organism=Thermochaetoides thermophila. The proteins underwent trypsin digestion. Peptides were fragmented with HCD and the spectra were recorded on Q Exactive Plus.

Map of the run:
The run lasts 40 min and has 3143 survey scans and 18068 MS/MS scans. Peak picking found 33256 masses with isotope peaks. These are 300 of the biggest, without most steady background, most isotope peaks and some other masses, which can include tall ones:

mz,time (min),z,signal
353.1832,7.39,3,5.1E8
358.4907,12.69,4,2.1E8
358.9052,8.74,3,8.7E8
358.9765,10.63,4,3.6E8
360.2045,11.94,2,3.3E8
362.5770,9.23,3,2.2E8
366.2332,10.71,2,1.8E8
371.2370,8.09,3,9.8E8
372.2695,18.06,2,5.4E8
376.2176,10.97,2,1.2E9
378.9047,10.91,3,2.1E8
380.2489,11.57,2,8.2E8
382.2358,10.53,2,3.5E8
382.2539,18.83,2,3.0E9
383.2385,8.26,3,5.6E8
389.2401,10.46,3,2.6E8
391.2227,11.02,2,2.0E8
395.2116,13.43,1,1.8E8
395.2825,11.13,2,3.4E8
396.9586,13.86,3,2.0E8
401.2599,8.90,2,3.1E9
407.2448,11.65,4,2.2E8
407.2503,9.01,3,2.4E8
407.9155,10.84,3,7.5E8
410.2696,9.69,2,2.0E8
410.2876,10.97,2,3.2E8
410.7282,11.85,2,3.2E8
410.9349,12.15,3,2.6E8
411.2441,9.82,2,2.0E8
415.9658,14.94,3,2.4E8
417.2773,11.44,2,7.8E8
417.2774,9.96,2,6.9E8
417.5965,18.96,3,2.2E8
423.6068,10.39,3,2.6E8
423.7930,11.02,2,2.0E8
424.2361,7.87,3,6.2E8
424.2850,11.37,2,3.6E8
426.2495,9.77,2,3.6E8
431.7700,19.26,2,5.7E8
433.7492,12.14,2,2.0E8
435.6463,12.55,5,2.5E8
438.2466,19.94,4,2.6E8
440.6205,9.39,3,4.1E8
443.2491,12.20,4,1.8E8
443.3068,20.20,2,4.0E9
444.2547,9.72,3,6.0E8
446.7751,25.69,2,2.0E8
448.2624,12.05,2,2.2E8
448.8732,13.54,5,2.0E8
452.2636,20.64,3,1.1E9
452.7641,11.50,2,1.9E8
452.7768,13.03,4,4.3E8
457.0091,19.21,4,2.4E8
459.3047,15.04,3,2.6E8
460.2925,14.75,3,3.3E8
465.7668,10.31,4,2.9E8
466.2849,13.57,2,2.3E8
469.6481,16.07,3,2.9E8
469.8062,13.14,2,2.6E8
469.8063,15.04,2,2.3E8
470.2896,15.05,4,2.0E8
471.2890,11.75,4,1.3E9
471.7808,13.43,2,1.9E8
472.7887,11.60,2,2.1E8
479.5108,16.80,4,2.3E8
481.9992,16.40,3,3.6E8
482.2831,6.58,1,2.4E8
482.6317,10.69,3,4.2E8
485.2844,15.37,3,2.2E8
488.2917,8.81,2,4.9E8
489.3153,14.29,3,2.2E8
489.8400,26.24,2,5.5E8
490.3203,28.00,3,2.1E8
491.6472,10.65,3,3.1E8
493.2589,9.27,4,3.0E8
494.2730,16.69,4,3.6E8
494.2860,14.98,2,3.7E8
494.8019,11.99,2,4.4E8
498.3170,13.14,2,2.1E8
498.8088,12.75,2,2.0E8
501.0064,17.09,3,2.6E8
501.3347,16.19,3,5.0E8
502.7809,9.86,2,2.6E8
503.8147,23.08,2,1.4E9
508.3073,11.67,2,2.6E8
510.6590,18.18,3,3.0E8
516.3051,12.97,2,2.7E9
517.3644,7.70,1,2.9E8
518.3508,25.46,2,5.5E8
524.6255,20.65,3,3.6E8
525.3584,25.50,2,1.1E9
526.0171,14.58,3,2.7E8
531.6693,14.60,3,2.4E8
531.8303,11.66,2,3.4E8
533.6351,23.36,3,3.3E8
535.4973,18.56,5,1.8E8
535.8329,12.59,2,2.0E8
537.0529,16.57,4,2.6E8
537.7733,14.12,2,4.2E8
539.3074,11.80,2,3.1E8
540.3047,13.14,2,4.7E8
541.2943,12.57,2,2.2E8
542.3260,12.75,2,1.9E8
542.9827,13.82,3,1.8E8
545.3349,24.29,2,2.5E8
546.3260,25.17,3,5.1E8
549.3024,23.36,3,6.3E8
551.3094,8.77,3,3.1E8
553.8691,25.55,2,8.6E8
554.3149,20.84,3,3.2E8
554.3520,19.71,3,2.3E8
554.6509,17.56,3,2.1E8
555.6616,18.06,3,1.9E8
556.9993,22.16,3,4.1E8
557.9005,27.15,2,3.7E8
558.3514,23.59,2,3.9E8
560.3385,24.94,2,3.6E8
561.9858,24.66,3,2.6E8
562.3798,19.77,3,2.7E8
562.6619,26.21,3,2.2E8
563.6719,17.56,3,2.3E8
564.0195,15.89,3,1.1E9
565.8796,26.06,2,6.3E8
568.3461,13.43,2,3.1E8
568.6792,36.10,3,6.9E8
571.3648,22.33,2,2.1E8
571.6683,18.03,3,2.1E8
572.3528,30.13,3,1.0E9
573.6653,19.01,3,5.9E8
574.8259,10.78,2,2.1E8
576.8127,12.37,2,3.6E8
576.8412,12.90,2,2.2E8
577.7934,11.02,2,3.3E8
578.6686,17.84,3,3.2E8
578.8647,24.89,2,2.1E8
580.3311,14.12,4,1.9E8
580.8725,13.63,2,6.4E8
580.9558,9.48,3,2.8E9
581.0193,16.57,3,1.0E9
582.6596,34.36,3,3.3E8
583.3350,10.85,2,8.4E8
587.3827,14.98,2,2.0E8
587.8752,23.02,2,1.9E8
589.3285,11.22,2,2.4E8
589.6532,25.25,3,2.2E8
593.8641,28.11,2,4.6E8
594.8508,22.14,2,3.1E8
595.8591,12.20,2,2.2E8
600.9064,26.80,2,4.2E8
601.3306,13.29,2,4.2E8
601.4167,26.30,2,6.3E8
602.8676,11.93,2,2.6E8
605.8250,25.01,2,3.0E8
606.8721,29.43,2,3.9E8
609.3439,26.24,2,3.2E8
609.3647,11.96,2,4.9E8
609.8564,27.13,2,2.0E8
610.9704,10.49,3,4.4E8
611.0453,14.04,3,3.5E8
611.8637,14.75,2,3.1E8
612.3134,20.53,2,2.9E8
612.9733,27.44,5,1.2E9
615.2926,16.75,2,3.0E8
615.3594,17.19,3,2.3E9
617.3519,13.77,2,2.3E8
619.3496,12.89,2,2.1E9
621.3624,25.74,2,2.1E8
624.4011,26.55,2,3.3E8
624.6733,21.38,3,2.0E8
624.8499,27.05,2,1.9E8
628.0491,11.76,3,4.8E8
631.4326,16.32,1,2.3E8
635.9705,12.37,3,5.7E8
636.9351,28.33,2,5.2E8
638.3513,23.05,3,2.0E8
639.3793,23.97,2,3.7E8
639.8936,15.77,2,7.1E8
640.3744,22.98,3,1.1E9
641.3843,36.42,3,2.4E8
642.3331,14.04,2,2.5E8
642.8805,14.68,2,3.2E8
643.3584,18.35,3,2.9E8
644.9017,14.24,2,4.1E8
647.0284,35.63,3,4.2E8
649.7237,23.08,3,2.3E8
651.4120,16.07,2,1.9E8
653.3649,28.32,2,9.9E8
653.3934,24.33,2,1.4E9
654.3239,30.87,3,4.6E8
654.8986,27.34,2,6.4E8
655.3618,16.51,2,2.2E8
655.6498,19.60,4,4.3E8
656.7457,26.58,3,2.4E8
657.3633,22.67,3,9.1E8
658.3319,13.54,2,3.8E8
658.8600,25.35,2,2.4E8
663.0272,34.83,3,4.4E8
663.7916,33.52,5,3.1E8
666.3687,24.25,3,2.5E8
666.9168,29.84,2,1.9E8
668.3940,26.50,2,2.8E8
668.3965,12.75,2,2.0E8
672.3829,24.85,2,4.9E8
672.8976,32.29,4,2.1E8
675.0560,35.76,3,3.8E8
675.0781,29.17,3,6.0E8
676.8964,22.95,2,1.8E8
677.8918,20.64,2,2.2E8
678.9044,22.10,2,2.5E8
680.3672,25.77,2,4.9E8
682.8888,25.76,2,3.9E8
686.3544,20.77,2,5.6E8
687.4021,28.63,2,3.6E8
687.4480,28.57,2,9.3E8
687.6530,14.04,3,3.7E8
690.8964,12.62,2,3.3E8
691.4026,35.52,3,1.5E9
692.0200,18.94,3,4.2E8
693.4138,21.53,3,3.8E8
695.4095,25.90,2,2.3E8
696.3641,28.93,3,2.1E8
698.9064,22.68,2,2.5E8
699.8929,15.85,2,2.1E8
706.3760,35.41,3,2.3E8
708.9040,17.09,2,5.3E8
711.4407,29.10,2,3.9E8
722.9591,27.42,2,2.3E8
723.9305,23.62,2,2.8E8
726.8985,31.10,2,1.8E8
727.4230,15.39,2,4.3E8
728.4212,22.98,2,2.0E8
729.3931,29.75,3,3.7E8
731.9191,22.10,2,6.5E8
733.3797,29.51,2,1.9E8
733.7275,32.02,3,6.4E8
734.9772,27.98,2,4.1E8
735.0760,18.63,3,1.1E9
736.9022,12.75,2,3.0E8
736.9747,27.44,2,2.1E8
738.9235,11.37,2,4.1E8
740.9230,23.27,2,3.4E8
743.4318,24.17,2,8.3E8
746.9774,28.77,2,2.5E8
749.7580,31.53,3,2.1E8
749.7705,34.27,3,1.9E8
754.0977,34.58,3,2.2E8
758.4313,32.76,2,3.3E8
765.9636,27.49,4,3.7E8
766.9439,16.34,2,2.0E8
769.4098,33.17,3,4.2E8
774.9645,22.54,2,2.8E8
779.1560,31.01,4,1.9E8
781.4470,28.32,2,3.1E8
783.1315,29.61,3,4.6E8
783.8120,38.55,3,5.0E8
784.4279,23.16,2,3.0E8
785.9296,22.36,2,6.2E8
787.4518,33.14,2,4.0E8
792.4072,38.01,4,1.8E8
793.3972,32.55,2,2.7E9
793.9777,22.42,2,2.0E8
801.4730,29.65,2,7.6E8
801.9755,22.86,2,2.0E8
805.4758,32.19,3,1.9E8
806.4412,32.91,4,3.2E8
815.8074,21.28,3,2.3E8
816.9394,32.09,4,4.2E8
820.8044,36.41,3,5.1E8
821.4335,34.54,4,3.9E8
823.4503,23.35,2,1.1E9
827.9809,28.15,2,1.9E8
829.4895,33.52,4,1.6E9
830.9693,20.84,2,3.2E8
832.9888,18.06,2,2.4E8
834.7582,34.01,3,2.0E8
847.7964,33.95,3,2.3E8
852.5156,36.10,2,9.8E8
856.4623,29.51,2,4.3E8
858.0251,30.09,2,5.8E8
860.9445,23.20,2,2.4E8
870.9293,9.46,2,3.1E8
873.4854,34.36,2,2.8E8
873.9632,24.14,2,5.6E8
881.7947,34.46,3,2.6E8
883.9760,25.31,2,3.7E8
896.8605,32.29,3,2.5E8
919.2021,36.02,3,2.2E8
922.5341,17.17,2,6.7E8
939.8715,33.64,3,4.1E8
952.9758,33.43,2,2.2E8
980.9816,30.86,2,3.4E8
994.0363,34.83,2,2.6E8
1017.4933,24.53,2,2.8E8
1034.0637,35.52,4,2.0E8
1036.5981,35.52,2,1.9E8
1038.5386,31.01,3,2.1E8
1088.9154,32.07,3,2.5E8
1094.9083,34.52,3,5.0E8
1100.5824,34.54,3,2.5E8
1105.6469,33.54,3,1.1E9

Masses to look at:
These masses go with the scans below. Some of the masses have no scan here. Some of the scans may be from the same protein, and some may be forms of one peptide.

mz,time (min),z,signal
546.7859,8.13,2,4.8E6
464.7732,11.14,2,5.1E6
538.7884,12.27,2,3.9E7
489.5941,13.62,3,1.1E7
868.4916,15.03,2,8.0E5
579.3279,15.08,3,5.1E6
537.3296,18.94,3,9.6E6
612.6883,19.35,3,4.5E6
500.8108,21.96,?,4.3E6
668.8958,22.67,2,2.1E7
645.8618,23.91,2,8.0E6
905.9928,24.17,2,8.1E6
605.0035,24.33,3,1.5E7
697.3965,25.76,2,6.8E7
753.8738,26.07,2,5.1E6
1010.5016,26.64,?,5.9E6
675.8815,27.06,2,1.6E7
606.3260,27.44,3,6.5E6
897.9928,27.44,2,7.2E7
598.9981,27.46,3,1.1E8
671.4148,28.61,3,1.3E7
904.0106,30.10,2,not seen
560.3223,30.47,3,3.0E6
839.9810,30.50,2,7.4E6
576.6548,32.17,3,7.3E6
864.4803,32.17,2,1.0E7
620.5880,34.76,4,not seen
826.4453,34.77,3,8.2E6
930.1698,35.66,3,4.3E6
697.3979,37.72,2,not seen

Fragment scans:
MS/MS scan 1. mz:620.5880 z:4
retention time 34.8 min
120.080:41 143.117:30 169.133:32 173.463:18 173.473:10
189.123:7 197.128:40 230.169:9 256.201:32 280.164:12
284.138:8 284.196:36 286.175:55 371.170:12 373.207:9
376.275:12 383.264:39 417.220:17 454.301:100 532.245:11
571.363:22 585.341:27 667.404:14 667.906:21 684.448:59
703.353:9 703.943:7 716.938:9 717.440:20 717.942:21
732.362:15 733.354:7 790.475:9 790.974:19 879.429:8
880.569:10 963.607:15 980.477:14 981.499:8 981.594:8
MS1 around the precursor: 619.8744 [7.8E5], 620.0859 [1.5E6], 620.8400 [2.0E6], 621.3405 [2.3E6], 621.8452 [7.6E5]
Best hit: unknown

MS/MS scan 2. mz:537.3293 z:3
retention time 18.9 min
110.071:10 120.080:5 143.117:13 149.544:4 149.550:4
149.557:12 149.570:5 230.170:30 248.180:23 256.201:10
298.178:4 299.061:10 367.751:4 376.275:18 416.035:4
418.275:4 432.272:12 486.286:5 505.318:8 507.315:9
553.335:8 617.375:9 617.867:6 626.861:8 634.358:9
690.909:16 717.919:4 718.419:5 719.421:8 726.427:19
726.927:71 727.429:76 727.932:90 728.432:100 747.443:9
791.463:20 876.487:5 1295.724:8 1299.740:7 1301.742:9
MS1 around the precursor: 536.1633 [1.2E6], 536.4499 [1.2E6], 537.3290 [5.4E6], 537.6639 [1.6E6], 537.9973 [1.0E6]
Best hit: [TMT6plex]-FK[TMT6plex]ELEEK[TMT6plex], 90%
Protein: THO complex subunit 2 (CTHT_0037990, G0S891, Chaetomium thermophilum)
Fragment assignments:
imm(F): 120.080
tag ion: 230.170
b2(2+): 367.751
y1: 376.275
b3(2+): 432.272
y2: 505.318
b5(2+): 553.335
y6(2+): 617.375
y3: 634.358
y4: 747.443
y5: 876.487

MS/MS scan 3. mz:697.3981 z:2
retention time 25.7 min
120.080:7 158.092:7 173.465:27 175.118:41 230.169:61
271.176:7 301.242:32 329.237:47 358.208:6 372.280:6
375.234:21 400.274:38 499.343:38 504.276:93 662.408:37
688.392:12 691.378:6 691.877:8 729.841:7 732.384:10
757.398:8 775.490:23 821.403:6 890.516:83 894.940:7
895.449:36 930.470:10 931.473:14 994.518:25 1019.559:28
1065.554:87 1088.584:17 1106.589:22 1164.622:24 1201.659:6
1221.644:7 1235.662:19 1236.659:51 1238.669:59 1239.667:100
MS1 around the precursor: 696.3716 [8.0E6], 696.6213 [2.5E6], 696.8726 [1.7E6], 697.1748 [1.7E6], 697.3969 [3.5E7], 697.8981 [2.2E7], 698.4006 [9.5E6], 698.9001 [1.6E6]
Best hit: [TMT6plex]-VAVYIDESIR, 99%
Protein: Serine hydroxymethyltransferase (CTHT_0016310, G0S282, Chaetomium thermophilum)
Fragment assignments:
y1-17: 158.092
y1: 175.118
tag ion: 230.169
y2-17: 271.176
a1: 301.242
b1: 329.237
y3-17: 358.208
a2: 372.280
y3: 375.234
b2: 400.274
b3: 499.343
y4: 504.276
b4: 662.408
prec-18(2+): 688.392
y6: 732.384
b5: 775.490
b6: 890.516
y7: 895.449
y8: 994.518
b7: 1019.559
y9: 1065.554
b8-18: 1088.584
b8: 1106.589
b9-18: 1201.659

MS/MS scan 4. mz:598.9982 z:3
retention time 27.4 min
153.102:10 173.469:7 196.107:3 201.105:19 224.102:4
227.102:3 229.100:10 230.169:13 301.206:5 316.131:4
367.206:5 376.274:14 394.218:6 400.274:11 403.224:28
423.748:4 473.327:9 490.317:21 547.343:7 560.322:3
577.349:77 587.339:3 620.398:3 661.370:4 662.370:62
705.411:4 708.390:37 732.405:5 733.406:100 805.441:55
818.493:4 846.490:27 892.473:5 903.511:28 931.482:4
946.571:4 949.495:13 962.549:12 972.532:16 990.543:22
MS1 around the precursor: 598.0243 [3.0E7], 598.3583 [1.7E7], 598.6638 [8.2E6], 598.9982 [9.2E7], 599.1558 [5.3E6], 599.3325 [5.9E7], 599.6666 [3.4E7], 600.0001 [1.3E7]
Best hit: [TMT6plex]-AVFDALGSPMSNK[TMT6plex], 99%
Protein: Serine hydroxymethyltransferase (CTHT_0016310, G0S282, Chaetomium thermophilum)
Fragment assignments:
internal PM-28: 201.105
internal PM: 229.100
tag ion: 230.169
b1: 301.206
internal SPM: 316.131
y1: 376.274
y5-18(2+): 394.218
b2: 400.274
y5(2+): 403.224
y2: 490.317
b3: 547.343
y3-17: 560.322
y3: 577.349
b4: 662.370
a5: 705.411
y4: 708.390
b5: 733.406
y5: 805.441
a6: 818.493
b6: 846.490
y6: 892.473
b7: 903.511
y7-18: 931.482
y7: 949.495
a8: 962.549
b8-18: 972.532
b8: 990.543

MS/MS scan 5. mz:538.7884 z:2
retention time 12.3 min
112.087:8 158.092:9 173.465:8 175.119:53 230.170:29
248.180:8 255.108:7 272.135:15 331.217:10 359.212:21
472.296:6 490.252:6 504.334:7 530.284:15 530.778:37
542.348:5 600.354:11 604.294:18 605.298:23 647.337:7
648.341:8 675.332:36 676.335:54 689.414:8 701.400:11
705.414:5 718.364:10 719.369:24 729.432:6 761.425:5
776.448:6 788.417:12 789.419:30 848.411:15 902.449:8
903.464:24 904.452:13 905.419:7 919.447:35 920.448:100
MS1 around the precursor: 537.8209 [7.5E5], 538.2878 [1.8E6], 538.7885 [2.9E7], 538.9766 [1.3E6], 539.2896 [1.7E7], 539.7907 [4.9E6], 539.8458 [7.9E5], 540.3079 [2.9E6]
Best hit: [TMT6plex]-EMNALNR, 99%
Protein: Mannan endo-1,4-beta-mannosidase A (CTHT_0000550, G0RYT9, Chaetomium thermophilum)
Fragment assignments:
imm(R-17): 112.087
y1-17: 158.092
y1: 175.119
tag ion: 230.170
y2-17: 272.135
a1: 331.217
b1: 359.212
b2: 490.252
b3: 604.294
a4: 647.337
b4: 675.332
y6: 718.364
b5: 788.417

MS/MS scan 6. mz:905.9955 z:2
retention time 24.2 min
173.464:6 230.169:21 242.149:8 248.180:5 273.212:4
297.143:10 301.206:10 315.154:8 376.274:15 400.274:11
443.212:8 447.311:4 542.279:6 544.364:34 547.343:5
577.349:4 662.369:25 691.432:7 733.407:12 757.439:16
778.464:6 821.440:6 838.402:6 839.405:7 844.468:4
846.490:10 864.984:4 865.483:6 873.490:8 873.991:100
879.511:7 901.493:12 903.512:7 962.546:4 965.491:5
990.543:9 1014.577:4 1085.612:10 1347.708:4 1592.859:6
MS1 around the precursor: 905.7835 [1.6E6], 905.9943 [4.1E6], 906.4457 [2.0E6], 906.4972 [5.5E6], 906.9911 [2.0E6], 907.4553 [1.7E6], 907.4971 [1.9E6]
Relative to scan 4, the neutral mass is about 16.00 Da heavier. Shared peaks include scan 4's b3, b4, b5, b6, b7, b8, y1 and y3. Shifted by that mass: that scan's y5 to 821.440, y7 to 965.491.
Best hit: [TMT6plex]-AVFDALGSPM[Oxidation]SNK[TMT6plex], 90%
Protein: Serine hydroxymethyltransferase (CTHT_0016310, G0S282, Chaetomium thermophilum)
Fragment assignments:
tag ion: 230.169
internal ALG: 242.149
a1: 273.212
b1: 301.206
y1: 376.274
b2: 400.274
b3: 547.343
y3: 577.349
b4: 662.369
b5: 733.407
y5-64: 757.439
y5: 821.440
y6-64: 844.468
b6: 846.490
prec-64(2+): 873.991
y7-64: 901.493
b7: 903.512
a8: 962.546
y7: 965.491
b8: 990.543
y8-64: 1014.577
y9-64: 1085.612
y11-64: 1347.708

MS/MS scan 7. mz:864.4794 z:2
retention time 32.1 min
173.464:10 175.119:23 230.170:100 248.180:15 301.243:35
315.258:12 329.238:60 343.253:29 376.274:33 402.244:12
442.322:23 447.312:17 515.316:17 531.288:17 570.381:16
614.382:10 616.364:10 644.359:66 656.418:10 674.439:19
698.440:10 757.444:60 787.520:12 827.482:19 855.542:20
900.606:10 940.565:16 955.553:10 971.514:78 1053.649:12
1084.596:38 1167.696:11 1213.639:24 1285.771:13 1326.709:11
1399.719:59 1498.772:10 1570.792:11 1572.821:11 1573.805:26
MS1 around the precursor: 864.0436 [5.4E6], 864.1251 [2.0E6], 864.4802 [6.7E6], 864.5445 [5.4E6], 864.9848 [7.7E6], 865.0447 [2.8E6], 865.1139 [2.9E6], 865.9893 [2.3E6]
Best hit: [TMT6plex]-VWELPTLEEVQR, 99%
Protein: Putative pre-mRNA splicing protein (CTHT_0008120, G0RZZ0, Chaetomium thermophilum)
Fragment assignments:
y1: 175.119
tag ion: 230.170
a1: 301.243
b1: 329.238
y3: 402.244
b2: 515.316
y4: 531.288
a3: 616.364
b3: 644.359
b4: 757.444
y8: 971.514
y9: 1084.596
y10: 1213.639
b9: 1326.709
y11: 1399.719

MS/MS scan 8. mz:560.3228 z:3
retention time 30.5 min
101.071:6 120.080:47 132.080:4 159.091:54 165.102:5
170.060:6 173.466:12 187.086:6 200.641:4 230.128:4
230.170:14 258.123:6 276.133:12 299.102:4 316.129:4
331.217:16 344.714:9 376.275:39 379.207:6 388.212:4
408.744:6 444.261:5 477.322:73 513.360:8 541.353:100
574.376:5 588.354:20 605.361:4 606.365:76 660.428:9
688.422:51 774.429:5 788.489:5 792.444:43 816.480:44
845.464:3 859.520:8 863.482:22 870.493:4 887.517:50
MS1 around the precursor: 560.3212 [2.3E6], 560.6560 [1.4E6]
Best hit: [TMT6plex]-TPLFQAWETK[TMT6plex], 99%
Protein: chitinase (CTHT_0010520, G0S0M3, Chaetomium thermophilum)
Fragment assignments:
imm(Q): 101.071
imm(F): 120.080
imm(W): 159.091
internal AW-28: 230.128
tag ion: 230.170
internal AW: 258.123
internal FQ: 276.133
internal WE: 316.129
b1: 331.217
y1: 376.275
y4-17(2+): 388.212
y2: 477.322
a3: 513.360
b3: 541.353
y3-18: 588.354
y3: 606.365
a4: 660.428
b4: 688.422
y4-18: 774.429
a5: 788.489
y4: 792.444
b5: 816.480
y5-18: 845.464
a6: 859.520
y5: 863.482
b6-17: 870.493
b6: 887.517

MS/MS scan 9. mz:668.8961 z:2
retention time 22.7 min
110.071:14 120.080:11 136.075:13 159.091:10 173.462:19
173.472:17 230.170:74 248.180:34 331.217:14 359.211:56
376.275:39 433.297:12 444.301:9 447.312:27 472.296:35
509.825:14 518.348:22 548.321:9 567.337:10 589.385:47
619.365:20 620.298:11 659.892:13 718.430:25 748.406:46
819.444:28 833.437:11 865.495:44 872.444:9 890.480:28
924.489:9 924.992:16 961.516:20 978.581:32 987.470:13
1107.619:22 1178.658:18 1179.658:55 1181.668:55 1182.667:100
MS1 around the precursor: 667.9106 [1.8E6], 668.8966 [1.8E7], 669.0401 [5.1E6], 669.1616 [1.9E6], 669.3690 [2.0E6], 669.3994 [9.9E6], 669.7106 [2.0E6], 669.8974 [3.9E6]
Best hit: [TMT6plex]-ELFEAAAK[TMT6plex], 99%
Protein: Putative pre-mRNA splicing protein (CTHT_0008120, G0RZZ0, Chaetomium thermophilum)
Fragment assignments:
imm(F): 120.080
tag ion: 230.170
a1: 331.217
b1: 359.211
y1: 376.275
a2: 444.301
y2: 447.312
b2: 472.296
y3: 518.348
y4: 589.385
b3: 619.365
prec-18(2+): 659.892
y5: 718.430
b4: 748.406
b5: 819.444
y6: 865.495
b6: 890.480
b7: 961.516
y7: 978.581

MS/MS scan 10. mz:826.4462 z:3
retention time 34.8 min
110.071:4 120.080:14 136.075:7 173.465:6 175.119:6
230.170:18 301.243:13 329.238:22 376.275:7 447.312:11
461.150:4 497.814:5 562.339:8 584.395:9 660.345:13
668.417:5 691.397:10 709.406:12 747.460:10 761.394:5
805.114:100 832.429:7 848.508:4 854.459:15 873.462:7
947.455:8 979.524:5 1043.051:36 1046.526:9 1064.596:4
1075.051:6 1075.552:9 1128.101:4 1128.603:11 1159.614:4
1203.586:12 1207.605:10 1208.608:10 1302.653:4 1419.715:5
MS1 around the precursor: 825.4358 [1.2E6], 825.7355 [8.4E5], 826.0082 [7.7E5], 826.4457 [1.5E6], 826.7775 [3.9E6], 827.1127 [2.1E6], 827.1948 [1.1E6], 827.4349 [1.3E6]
Best hit: [TMT6plex]-VPLEGIRPIEVFMC[Carbamidomethyl]SVVM[Oxidation]R, 65%; alternatively [TMT6plex]-VPLEGIRPIEVFM[Oxidation]C[Carbamidomethyl]SVVMR, 25%
Protein: Small COPII coat GTPase SAR1 (CTHT_0024190, G0S5B2, Chaetomium thermophilum)
Fragment assignments (first sequence):
imm(F): 120.080
y1: 175.119
tag ion: 230.170
a1: 301.243
b1: 329.238
b7(2+): 497.814
b4: 668.417
prec-64(3+): 805.114
b15(2+): 979.524
y18-64(2+): 1043.051
y18(2+): 1075.051
y18(2+) 13C: 1075.552
y12-64: 1419.715

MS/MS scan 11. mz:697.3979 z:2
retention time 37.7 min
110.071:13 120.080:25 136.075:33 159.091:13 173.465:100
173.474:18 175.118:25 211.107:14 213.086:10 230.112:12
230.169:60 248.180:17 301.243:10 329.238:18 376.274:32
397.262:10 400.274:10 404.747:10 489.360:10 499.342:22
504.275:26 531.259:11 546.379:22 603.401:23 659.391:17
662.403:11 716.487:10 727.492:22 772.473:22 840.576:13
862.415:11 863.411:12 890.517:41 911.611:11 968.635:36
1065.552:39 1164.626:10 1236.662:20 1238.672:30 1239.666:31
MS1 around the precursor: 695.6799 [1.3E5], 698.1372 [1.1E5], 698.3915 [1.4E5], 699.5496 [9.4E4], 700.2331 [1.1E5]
The same precursor as scan 3, but 12 min later. Recurring here: that scan's b1, b2, b3, b4, b6, y1, y4 and y9.
Best hit: [TMT6plex]-VAVYIDESIR, 99%
Protein: Serine hydroxymethyltransferase (CTHT_0016310, G0S282, Chaetomium thermophilum)
Fragment assignments:
imm(Y): 136.075
y1: 175.118
tag ion: 230.169
a1: 301.243
b1: 329.238
b2: 400.274
b3: 499.342
y4: 504.275
b4: 662.403
b6: 890.517
y9: 1065.552

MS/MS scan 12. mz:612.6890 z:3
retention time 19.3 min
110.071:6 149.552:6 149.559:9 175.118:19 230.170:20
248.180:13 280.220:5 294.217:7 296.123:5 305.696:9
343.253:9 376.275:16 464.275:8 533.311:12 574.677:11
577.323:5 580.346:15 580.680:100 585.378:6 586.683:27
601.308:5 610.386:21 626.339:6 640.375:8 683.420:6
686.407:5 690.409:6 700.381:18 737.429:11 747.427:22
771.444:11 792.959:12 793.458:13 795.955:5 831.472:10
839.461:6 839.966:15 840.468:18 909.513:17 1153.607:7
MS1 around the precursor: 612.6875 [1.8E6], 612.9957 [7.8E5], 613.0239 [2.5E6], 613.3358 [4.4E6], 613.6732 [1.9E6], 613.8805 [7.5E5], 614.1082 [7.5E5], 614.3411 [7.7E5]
Best hit: [TMT6plex]-IIEADRPEIINPAR, 99%
Protein: THO complex subunit 2 (CTHT_0037990, G0S891, Chaetomium thermophilum)
Fragment assignments:
y1: 175.118
tag ion: 230.170
b1: 343.253
b6(2+): 464.275
y9(2+): 533.311
b8(2+): 577.323
b3: 585.378
y11(2+): 626.339
y6: 683.420
b10(2+): 690.409
b11(2+): 747.427
b5: 771.444
b12(2+): 795.955
b13(2+): 831.472
y8: 909.513

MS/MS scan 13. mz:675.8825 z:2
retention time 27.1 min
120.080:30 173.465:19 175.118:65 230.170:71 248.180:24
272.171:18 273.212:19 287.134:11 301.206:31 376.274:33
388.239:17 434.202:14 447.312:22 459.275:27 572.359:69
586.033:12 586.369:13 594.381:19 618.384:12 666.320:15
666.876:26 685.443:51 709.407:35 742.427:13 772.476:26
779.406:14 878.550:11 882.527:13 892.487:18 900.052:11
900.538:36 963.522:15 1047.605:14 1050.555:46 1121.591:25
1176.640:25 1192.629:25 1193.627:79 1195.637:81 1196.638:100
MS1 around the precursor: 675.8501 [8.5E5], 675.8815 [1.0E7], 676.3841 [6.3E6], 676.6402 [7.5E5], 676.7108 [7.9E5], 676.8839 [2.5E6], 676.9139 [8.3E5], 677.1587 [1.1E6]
Best hit: [TMT6plex]-ASALLSQFER, 99%
Protein: Pre-mRNA processing factor 4 (PRP4)-like domain-containing protein (CTHT_0054790, G0SBU2, Chaetomium thermophilum)
Fragment assignments:
imm(F): 120.080
y1: 175.118
tag ion: 230.170
a1: 273.212
y2-17: 287.134
b1: 301.206
b2: 388.239
y3-17: 434.202
b3: 459.275
b4: 572.359
y5: 666.320
prec-18(2+): 666.876
b5: 685.443
b6: 772.476
y6: 779.406
b7-18: 882.527
y7: 892.487
b7: 900.538
y8: 963.522
b8: 1047.605
y9: 1050.555
b9: 1176.640

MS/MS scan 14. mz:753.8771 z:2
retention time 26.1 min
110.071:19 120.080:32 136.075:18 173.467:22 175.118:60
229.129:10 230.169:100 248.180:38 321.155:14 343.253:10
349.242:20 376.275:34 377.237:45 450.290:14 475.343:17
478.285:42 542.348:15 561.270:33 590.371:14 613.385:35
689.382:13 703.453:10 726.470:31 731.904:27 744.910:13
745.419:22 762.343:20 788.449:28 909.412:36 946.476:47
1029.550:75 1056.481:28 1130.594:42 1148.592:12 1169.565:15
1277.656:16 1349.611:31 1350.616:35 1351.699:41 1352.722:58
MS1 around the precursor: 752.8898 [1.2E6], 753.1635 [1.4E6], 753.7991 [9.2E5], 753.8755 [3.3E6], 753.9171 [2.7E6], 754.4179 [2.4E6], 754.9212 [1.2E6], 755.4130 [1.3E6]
Best hit: [TMT6plex]-SEDSGGFFLYR, 90%
Protein: Uncharacterized protein (CTHT_0055470, G0SC08, Chaetomium thermophilum)
Fragment assignments:
imm(F): 120.080
imm(Y): 136.075
y1: 175.118
tag ion: 230.169
y2-17: 321.155
b3: 561.270
b6: 762.343
b7: 909.412
y8: 946.476
b8: 1056.481
b9: 1169.565

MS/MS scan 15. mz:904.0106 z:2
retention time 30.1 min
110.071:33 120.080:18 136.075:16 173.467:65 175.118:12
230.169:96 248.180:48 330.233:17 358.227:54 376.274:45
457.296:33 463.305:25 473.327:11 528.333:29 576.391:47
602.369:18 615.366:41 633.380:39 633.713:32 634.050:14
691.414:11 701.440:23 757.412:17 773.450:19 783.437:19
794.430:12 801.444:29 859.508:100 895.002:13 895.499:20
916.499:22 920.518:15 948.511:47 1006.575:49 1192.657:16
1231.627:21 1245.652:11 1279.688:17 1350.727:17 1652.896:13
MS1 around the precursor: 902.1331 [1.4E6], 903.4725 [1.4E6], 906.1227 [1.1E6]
Best hit: [TMT6plex]-QVASWFPADISK[TMT6plex], 99%
Protein: THO complex subunit 2 (CTHT_0037990, G0S891, Chaetomium thermophilum)
Fragment assignments:
imm(F): 120.080
tag ion: 230.169
a1: 330.233
b1: 358.227
y1: 376.274
b2: 457.296
y2: 463.305
b3: 528.333
y3: 576.391
b4: 615.366
y4: 691.414
a5: 773.450
b5-18: 783.437
b5: 801.444
y6: 859.508
prec-18(2+): 895.002
prec-17(2+): 895.499
a6: 920.518
b6: 948.511
y7: 1006.575
y8: 1192.657
b9: 1231.627
y9: 1279.688
y10: 1350.727

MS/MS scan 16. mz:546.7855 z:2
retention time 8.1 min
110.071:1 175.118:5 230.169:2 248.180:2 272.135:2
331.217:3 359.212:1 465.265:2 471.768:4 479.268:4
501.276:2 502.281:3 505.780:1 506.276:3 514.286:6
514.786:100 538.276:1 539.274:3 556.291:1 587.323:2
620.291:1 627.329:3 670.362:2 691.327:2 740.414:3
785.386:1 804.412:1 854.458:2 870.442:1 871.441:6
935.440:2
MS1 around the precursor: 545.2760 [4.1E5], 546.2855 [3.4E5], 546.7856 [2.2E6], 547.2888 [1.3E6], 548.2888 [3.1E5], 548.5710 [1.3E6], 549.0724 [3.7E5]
Compared with scan 5, this peptide measures about 15.99 Da heavier. Shared peaks include scan 5's b1 and y1. Shifted by that mass: scan 5's b3 to 620.291, b4 to 691.327, b5 to 804.412.
Best hit: [TMT6plex]-EM[Oxidation]NALNR, 90%
Protein: Mannan endo-1,4-beta-mannosidase A (CTHT_0000550, G0RYT9, Chaetomium thermophilum)
Fragment assignments:
y1: 175.118
tag ion: 230.169
y2-17: 272.135
a1: 331.217
b1: 359.212
prec-64(2+): 514.786
prec-17(2+): 538.276
b3-64: 556.291
y5: 587.323
b3: 620.291
b4-64: 627.329
y6-64: 670.362
b4: 691.327
b5-64: 740.414
b5: 804.412
b6-64: 854.458

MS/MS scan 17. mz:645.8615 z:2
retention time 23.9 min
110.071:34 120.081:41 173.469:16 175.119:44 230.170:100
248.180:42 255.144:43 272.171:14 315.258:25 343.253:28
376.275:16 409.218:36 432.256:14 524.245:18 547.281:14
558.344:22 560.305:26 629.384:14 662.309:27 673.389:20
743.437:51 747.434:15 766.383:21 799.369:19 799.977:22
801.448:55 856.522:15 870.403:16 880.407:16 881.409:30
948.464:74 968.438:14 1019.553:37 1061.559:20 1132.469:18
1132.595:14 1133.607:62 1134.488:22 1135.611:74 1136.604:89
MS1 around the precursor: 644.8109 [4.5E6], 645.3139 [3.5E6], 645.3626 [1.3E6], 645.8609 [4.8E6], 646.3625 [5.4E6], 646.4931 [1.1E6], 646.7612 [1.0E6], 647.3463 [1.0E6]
Best hit: [TMT6plex]-IGC[Carbamidomethyl]LQFAPR, 99%
Protein: Putative N-terminal asparagine protein (CTHT_0066570, G0SGJ7, Chaetomium thermophilum)
Fragment assignments:
imm(F): 120.081
y1: 175.119
tag ion: 230.170
y2-17: 255.144
y2: 272.171
a1: 315.258
b1: 343.253
b3: 560.305
b4: 673.389
b5: 801.448
y8: 948.464
b7: 1019.553

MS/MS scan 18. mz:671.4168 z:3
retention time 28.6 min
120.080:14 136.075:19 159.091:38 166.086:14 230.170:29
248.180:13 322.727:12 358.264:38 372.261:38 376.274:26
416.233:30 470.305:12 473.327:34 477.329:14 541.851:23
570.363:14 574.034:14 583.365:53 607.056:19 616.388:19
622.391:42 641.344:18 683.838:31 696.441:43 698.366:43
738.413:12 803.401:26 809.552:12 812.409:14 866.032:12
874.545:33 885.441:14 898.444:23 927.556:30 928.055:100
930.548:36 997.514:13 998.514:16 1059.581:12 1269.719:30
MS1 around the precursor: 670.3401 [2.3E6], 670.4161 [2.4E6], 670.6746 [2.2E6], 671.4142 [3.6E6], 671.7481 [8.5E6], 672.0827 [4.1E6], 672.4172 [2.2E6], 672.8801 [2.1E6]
Best hit: [TMT6plex]-GK[TMT6plex]VPLEGIRPIEVF, 99%
Protein: Small COPII coat GTPase SAR1 (CTHT_0024190, G0S5B2, Chaetomium thermophilum)
Fragment assignments:
imm(F): 120.080
y1: 166.086
tag ion: 230.170
b2(2+): 322.727
b3(2+): 372.261
b5(2+): 477.329
b6(2+): 541.851
b7(2+): 570.363
b9-17(2+): 696.441
b12-17(2+): 866.032
b12(2+): 874.545
y9: 1059.581
y11: 1269.719

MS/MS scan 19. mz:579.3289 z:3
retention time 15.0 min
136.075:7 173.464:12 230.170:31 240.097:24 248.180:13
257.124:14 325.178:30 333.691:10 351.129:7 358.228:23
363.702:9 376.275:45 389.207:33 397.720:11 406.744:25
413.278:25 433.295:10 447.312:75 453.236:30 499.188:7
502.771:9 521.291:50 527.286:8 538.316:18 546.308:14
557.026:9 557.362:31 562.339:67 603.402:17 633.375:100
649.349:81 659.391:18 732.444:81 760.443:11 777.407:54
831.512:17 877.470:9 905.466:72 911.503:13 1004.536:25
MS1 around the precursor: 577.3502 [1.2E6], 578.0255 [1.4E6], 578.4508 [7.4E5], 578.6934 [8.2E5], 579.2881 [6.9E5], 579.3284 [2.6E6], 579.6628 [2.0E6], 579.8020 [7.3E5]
Best hit: [TMT6plex]-QYQQQVVAN[Deamidated]AK[TMT6plex], 99%
Protein: Serine hydroxymethyltransferase (CTHT_0016310, G0S282, Chaetomium thermophilum)
Fragment assignments:
imm(Y): 136.075
tag ion: 230.170
internal QQ: 257.124
b1: 358.228
y1: 376.275
y2: 447.312
b2: 521.291
y3: 562.339
y4: 633.375
b3: 649.349
y5: 732.444
b4: 777.407
y6: 831.512
a5: 877.470
b5: 905.466
b6: 1004.536

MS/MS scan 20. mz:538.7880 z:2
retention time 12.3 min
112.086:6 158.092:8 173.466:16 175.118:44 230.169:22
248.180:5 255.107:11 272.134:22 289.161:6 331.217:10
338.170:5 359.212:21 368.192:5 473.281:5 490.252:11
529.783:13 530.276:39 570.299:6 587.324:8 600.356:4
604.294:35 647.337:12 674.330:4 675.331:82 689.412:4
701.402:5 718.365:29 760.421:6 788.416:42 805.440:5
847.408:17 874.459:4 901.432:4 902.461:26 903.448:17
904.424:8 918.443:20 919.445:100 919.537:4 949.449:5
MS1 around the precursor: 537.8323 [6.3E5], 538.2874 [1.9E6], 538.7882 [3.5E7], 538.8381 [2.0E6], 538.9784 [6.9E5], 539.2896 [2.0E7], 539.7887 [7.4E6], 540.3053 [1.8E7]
The same precursor as scan 5 and at about the same time. Shared peaks include scan 5's b1, b2, b3, b4, b5, y1 and y6.
Best hit: [TMT6plex]-EMNALNR, 99%
Protein: Mannan endo-1,4-beta-mannosidase A (CTHT_0000550, G0RYT9, Chaetomium thermophilum)
Fragment assignments:
imm(R-17): 112.086
y1-17: 158.092
y1: 175.118
tag ion: 230.169
y2-17: 272.134
y2: 289.161
a1: 331.217
b1: 359.212
y4: 473.281
b2: 490.252
prec-18(2+): 529.783
prec-17(2+): 530.276
y5-17: 570.299
y5: 587.324
b3: 604.294
a4: 647.337
b4: 675.331
y6: 718.365
a5: 760.421
b5: 788.416
a6: 874.459
b6: 902.461

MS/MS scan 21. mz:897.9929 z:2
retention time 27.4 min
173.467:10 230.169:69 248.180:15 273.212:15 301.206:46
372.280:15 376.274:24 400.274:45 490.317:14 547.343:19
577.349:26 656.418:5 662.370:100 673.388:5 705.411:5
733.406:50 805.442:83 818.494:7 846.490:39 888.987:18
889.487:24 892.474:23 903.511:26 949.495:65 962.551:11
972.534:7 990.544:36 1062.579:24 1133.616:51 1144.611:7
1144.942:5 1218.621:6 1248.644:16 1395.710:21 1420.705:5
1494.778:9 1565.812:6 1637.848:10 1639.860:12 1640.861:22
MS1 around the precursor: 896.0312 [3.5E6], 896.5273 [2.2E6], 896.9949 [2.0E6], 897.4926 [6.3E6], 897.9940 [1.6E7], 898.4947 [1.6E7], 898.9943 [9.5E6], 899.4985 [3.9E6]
Same neutral mass as scan 4, in a different charge state and at about the same time. Recurring here: scan 4's b7, b8, y1, y2, y3, y5, y6 and y7.
Best hit: [TMT6plex]-AVFDALGSPMSNK[TMT6plex], 99%
Protein: Serine hydroxymethyltransferase (CTHT_0016310, G0S282, Chaetomium thermophilum)
Fragment assignments:
tag ion: 230.169
a1: 273.212
b1: 301.206
a2: 372.280
y1: 376.274
b2: 400.274
y2: 490.317
b3: 547.343
y3: 577.349
b4: 662.370
a5: 705.411
b5: 733.406
y5: 805.442
a6: 818.494
b6: 846.490
prec-18(2+): 888.987
prec-17(2+): 889.487
y6: 892.474
b7: 903.511
y7: 949.495
a8: 962.551
b8-18: 972.534
b8: 990.544
y8: 1062.579
y9: 1133.616
y10: 1248.644
y11: 1395.710
y12: 1494.778

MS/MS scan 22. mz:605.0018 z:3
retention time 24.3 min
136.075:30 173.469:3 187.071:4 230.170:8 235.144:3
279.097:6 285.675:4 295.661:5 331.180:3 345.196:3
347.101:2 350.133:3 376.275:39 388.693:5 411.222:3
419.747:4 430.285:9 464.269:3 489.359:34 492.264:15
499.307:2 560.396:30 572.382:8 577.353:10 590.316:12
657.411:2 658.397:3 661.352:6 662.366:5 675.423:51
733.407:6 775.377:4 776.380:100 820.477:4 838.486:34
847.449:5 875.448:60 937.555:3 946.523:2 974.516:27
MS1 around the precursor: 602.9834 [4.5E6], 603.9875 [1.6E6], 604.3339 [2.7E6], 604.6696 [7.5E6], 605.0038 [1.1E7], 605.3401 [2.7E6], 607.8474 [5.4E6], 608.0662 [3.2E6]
Best hit: [TMT6plex]-AVFDALGSPM[Oxidation]SNK[TMT6plex] via the M+2 peak, 35%
Protein: Serine hydroxymethyltransferase (CTHT_0016310, G0S282, Chaetomium thermophilum), if the peptide is right
Fragment assignments:
tag ion: 230.170
y1: 376.275
y5(2+): 411.222
y3: 577.353
b4: 662.366
b5: 733.407

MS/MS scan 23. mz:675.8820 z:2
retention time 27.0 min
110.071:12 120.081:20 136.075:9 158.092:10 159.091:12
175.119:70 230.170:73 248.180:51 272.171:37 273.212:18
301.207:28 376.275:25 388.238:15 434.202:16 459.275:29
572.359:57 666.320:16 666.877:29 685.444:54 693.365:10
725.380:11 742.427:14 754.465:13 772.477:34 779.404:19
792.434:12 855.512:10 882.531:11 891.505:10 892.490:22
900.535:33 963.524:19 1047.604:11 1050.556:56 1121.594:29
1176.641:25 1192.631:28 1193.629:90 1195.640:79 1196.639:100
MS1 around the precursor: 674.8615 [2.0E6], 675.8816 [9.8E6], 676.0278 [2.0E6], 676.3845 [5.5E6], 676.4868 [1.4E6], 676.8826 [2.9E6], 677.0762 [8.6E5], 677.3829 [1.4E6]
Same precursor as scan 13 and at about the same time. The peaks in common include scan 13's b8, b9, y1, y5, y6, y7, y8 and y9.
Best hit: [TMT6plex]-ASALLSQFER, 99%
Protein: Pre-mRNA processing factor 4 (PRP4)-like domain-containing protein (CTHT_0054790, G0SBU2, Chaetomium thermophilum)
Fragment assignments:
imm(F): 120.081
y1-17: 158.092
y1: 175.119
tag ion: 230.170
a1: 273.212
b1: 301.207
b2: 388.238
y3-17: 434.202
b3: 459.275
b4: 572.359
y5: 666.320
prec-18(2+): 666.877
b5: 685.444
b6-18: 754.465
b6: 772.477
y6: 779.404
b7-18: 882.531
y7: 892.490
b7: 900.535
y8: 963.524
b8: 1047.604
y9: 1050.556
b9: 1176.641

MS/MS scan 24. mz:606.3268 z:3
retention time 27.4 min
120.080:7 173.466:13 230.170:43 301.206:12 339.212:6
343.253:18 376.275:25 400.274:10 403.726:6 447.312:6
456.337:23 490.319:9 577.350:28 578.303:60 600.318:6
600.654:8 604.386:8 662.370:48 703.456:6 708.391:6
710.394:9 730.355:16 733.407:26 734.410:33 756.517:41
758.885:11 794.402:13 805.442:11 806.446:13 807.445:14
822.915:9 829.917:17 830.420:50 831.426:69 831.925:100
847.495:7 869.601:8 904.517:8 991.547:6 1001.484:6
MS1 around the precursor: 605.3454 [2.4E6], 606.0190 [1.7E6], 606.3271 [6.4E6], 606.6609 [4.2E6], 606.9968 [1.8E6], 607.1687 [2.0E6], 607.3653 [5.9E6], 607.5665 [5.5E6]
Best hit: unknown

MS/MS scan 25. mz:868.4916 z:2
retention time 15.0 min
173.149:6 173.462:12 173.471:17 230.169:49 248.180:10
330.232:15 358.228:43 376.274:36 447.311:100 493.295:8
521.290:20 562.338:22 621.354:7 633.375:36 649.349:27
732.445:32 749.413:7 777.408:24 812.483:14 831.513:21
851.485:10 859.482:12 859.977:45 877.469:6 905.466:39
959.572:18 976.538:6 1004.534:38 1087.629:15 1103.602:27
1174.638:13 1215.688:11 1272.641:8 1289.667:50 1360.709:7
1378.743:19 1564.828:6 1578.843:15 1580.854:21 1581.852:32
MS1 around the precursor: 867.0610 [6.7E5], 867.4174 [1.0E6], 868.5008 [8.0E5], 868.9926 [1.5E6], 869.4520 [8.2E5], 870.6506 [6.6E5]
Same neutral mass as scan 19, at another charge and at about the same time. Shared peaks include scan 19's b5, b6, y1, y2, y3, y4, y5 and y6.
Best hit: [TMT6plex]-QYQQQVVAN[Deamidated]AK[TMT6plex], 99%
Protein: Serine hydroxymethyltransferase (CTHT_0016310, G0S282, Chaetomium thermophilum)
Fragment assignments:
tag ion: 230.169
a1: 330.232
b1: 358.228
y1: 376.274
y2: 447.311
a2: 493.295
b2: 521.290
y3: 562.338
a3: 621.354
y4: 633.375
b3: 649.349
y5: 732.445
a4: 749.413
b4: 777.408
y6: 831.513
prec-18(2+): 859.482
prec-17(2+): 859.977
a5: 877.469
b5: 905.466
y7: 959.572
a6: 976.538
b6: 1004.534
y8: 1087.629
b7: 1103.602
b8: 1174.638
y9: 1215.688
b9-17: 1272.641
b9: 1289.667
b10: 1360.709
y10: 1378.743

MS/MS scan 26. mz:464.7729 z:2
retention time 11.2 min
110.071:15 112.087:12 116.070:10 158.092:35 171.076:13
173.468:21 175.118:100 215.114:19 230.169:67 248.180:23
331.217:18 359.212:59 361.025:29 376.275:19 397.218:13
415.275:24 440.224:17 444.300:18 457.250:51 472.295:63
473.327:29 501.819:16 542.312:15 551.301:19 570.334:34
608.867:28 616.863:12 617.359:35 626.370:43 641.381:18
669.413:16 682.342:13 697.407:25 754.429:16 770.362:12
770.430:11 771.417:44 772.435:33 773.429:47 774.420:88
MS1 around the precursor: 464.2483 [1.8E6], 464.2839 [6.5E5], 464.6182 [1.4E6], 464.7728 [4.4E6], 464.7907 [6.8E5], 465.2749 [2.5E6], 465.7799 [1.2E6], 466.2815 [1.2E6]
Best hit: [TMT6plex]-EIPGAGR, 99%
Protein: Putative pre-mRNA splicing protein (CTHT_0008120, G0RZZ0, Chaetomium thermophilum)
Fragment assignments:
imm(R-17): 112.087
y1-17: 158.092
y1: 175.118
y2-17: 215.114
tag ion: 230.169
a1: 331.217
b1: 359.212
y5-17: 440.224
a2: 444.300
y5: 457.250
b2: 472.295
y6: 570.334
b4: 626.370
a5: 669.413
b5: 697.407
b6: 754.429

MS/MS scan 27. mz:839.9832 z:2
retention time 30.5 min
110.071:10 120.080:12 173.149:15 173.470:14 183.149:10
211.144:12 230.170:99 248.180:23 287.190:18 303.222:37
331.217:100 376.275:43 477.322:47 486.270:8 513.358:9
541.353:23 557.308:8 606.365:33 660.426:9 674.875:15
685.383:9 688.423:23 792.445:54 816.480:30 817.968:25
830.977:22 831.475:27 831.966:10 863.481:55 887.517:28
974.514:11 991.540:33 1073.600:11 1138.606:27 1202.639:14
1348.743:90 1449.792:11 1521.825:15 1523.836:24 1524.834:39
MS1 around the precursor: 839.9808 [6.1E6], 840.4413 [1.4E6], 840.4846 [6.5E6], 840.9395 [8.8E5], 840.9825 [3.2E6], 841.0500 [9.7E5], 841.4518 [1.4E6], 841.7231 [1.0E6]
Same neutral mass as scan 8, at another charge and at about the same time. Recurring here: scan 8's b4, b5, b6, y1, y2, y3, y4 and y5.
Best hit: [TMT6plex]-TPLFQAWETK[TMT6plex], 99%
Protein: chitinase (CTHT_0010520, G0S0M3, Chaetomium thermophilum)
Fragment assignments:
imm(F): 120.080
internal PL-28: 183.149
internal PL: 211.144
tag ion: 230.170
a1: 303.222
b1: 331.217
y1: 376.275
y2: 477.322
internal PLFQ: 486.270
a3: 513.358
b3: 541.353
internal PLFQA: 557.308
y3: 606.365
a4: 660.426
y9(2+): 674.875
b4: 688.423
y4: 792.445
b5: 816.480
prec-18(2+): 830.977
prec-17(2+): 831.475
y5: 863.481
b6: 887.517
y6-17: 974.514
y6: 991.540
b7: 1073.600
y7: 1138.606
b8: 1202.639
y9: 1348.743

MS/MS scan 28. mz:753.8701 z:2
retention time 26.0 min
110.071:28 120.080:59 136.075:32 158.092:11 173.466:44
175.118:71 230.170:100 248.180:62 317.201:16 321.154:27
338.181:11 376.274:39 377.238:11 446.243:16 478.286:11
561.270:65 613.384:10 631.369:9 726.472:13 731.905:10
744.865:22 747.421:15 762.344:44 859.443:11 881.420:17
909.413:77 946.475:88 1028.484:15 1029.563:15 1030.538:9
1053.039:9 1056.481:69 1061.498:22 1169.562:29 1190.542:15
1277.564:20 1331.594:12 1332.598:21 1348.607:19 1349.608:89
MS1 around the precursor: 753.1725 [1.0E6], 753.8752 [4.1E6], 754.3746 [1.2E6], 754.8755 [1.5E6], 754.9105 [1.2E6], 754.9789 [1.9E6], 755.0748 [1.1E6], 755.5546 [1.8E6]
Same precursor as scan 14 and at about the same time. Recurring here: scan 14's b3, b6, b7, b8, b9, y1 and y8.
Best hit: [TMT6plex]-SEDSGGFFLYR, 99%
Protein: Uncharacterized protein (CTHT_0055470, G0SC08, Chaetomium thermophilum)
Fragment assignments:
imm(F): 120.080
imm(Y): 136.075
y1-17: 158.092
y1: 175.118
tag ion: 230.170
b1: 317.201
y2-17: 321.154
y2: 338.181
b2: 446.243
b3: 561.270
prec-18(2+): 744.865
b6: 762.344
y7: 859.443
a7: 881.420
b7: 909.413
y8: 946.475
a8: 1028.484
b8: 1056.481
y9: 1061.498
b9: 1169.562
y10: 1190.542

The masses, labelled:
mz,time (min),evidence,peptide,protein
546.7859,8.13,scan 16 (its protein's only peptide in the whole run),[TMT6plex]-EM[Oxidation]NALNR,"Mannan endo-1,4-beta-mannosidase A (G0RYT9) (rests on one peptide)"
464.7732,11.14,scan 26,[TMT6plex]-EIPGAGR,Putative pre-mRNA splicing protein (G0RZZ0)
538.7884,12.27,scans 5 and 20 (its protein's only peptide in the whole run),[TMT6plex]-EMNALNR,"Mannan endo-1,4-beta-mannosidase A (G0RYT9) (rests on one peptide)"
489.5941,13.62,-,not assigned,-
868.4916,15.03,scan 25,[TMT6plex]-QYQQQVVAN[Deamidated]AK[TMT6plex],Serine hydroxymethyltransferase (G0S282)
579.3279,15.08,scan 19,[TMT6plex]-QYQQQVVAN[Deamidated]AK[TMT6plex],Serine hydroxymethyltransferase (G0S282)
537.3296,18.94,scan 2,[TMT6plex]-FK[TMT6plex]ELEEK[TMT6plex],THO complex subunit 2 (G0S891)
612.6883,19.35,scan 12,[TMT6plex]-IIEADRPEIINPAR,THO complex subunit 2 (G0S891)
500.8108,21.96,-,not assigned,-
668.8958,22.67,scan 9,[TMT6plex]-ELFEAAAK[TMT6plex],Putative pre-mRNA splicing protein (G0RZZ0)
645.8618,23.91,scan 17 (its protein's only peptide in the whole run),[TMT6plex]-IGC[Carbamidomethyl]LQFAPR,Putative N-terminal asparagine protein (G0SGJ7) (rests on one peptide)
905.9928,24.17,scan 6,[TMT6plex]-AVFDALGSPM[Oxidation]SNK[TMT6plex],Serine hydroxymethyltransferase (G0S282)
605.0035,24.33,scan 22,[TMT6plex]-AVFDALGSPM[Oxidation]SNK[TMT6plex] via the M+2 peak (only a guess),"Serine hydroxymethyltransferase (G0S282), if the peptide is right"
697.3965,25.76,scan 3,[TMT6plex]-VAVYIDESIR,Serine hydroxymethyltransferase (G0S282)
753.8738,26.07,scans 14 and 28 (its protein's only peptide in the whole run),[TMT6plex]-SEDSGGFFLYR,Uncharacterized protein (G0SC08) (rests on one peptide)
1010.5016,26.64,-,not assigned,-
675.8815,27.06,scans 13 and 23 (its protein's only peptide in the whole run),[TMT6plex]-ASALLSQFER,Pre-mRNA processing factor 4 (PRP4)-like domain-containing protein (G0SBU2) (rests on one peptide)
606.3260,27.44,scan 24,not assigned,-
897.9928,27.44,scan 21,[TMT6plex]-AVFDALGSPMSNK[TMT6plex],Serine hydroxymethyltransferase (G0S282)
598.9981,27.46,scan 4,[TMT6plex]-AVFDALGSPMSNK[TMT6plex],Serine hydroxymethyltransferase (G0S282)
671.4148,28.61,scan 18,[TMT6plex]-GK[TMT6plex]VPLEGIRPIEVF,Small COPII coat GTPase SAR1 (G0S5B2)
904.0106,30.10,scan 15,[TMT6plex]-QVASWFPADISK[TMT6plex],THO complex subunit 2 (G0S891)
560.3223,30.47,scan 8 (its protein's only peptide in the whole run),[TMT6plex]-TPLFQAWETK[TMT6plex],chitinase (G0S0M3) (rests on one peptide)
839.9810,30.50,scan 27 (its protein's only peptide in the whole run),[TMT6plex]-TPLFQAWETK[TMT6plex],chitinase (G0S0M3) (rests on one peptide)
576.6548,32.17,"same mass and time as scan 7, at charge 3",[TMT6plex]-VWELPTLEEVQR,Putative pre-mRNA splicing protein (G0RZZ0)
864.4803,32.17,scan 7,[TMT6plex]-VWELPTLEEVQR,Putative pre-mRNA splicing protein (G0RZZ0)
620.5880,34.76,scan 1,not assigned,-
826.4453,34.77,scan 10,[TMT6plex]-VPLEGIRPIEVFMC[Carbamidomethyl]SVVM[Oxidation]R (site uncertain),Small COPII coat GTPase SAR1 (G0S5B2)
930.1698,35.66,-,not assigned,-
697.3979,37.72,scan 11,[TMT6plex]-VAVYIDESIR,Serine hydroxymethyltransferase (G0S282)

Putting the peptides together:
- Scans 2, 12 and 15: 3 peptides of THO complex subunit 2 (CTHT_0037990, G0S891, Chaetomium thermophilum). These scans cover residues 546-552, 1300-1311 and 1867-1880 of its 2651 residues.
- Scans 3, 4, 6, 11, 19, 21 and 25: 3 peptides of Serine hydroxymethyltransferase (CTHT_0016310, G0S282, Chaetomium thermophilum). These scans cover residues 59-71, 325-335 and 420-429 of its 487 residues. Scan 22 may belong here too.
- Scans 7, 9 and 26: 3 peptides of Putative pre-mRNA splicing protein (CTHT_0008120, G0RZZ0, Chaetomium thermophilum). These scans cover residues 117-123, 139-146 and 221-232 of its 246 residues.
- Scans 10 and 18: 2 peptides of Small COPII coat GTPase SAR1 (CTHT_0024190, G0S5B2, Chaetomium thermophilum). These scans cover residues 155-175 of its 852 residues.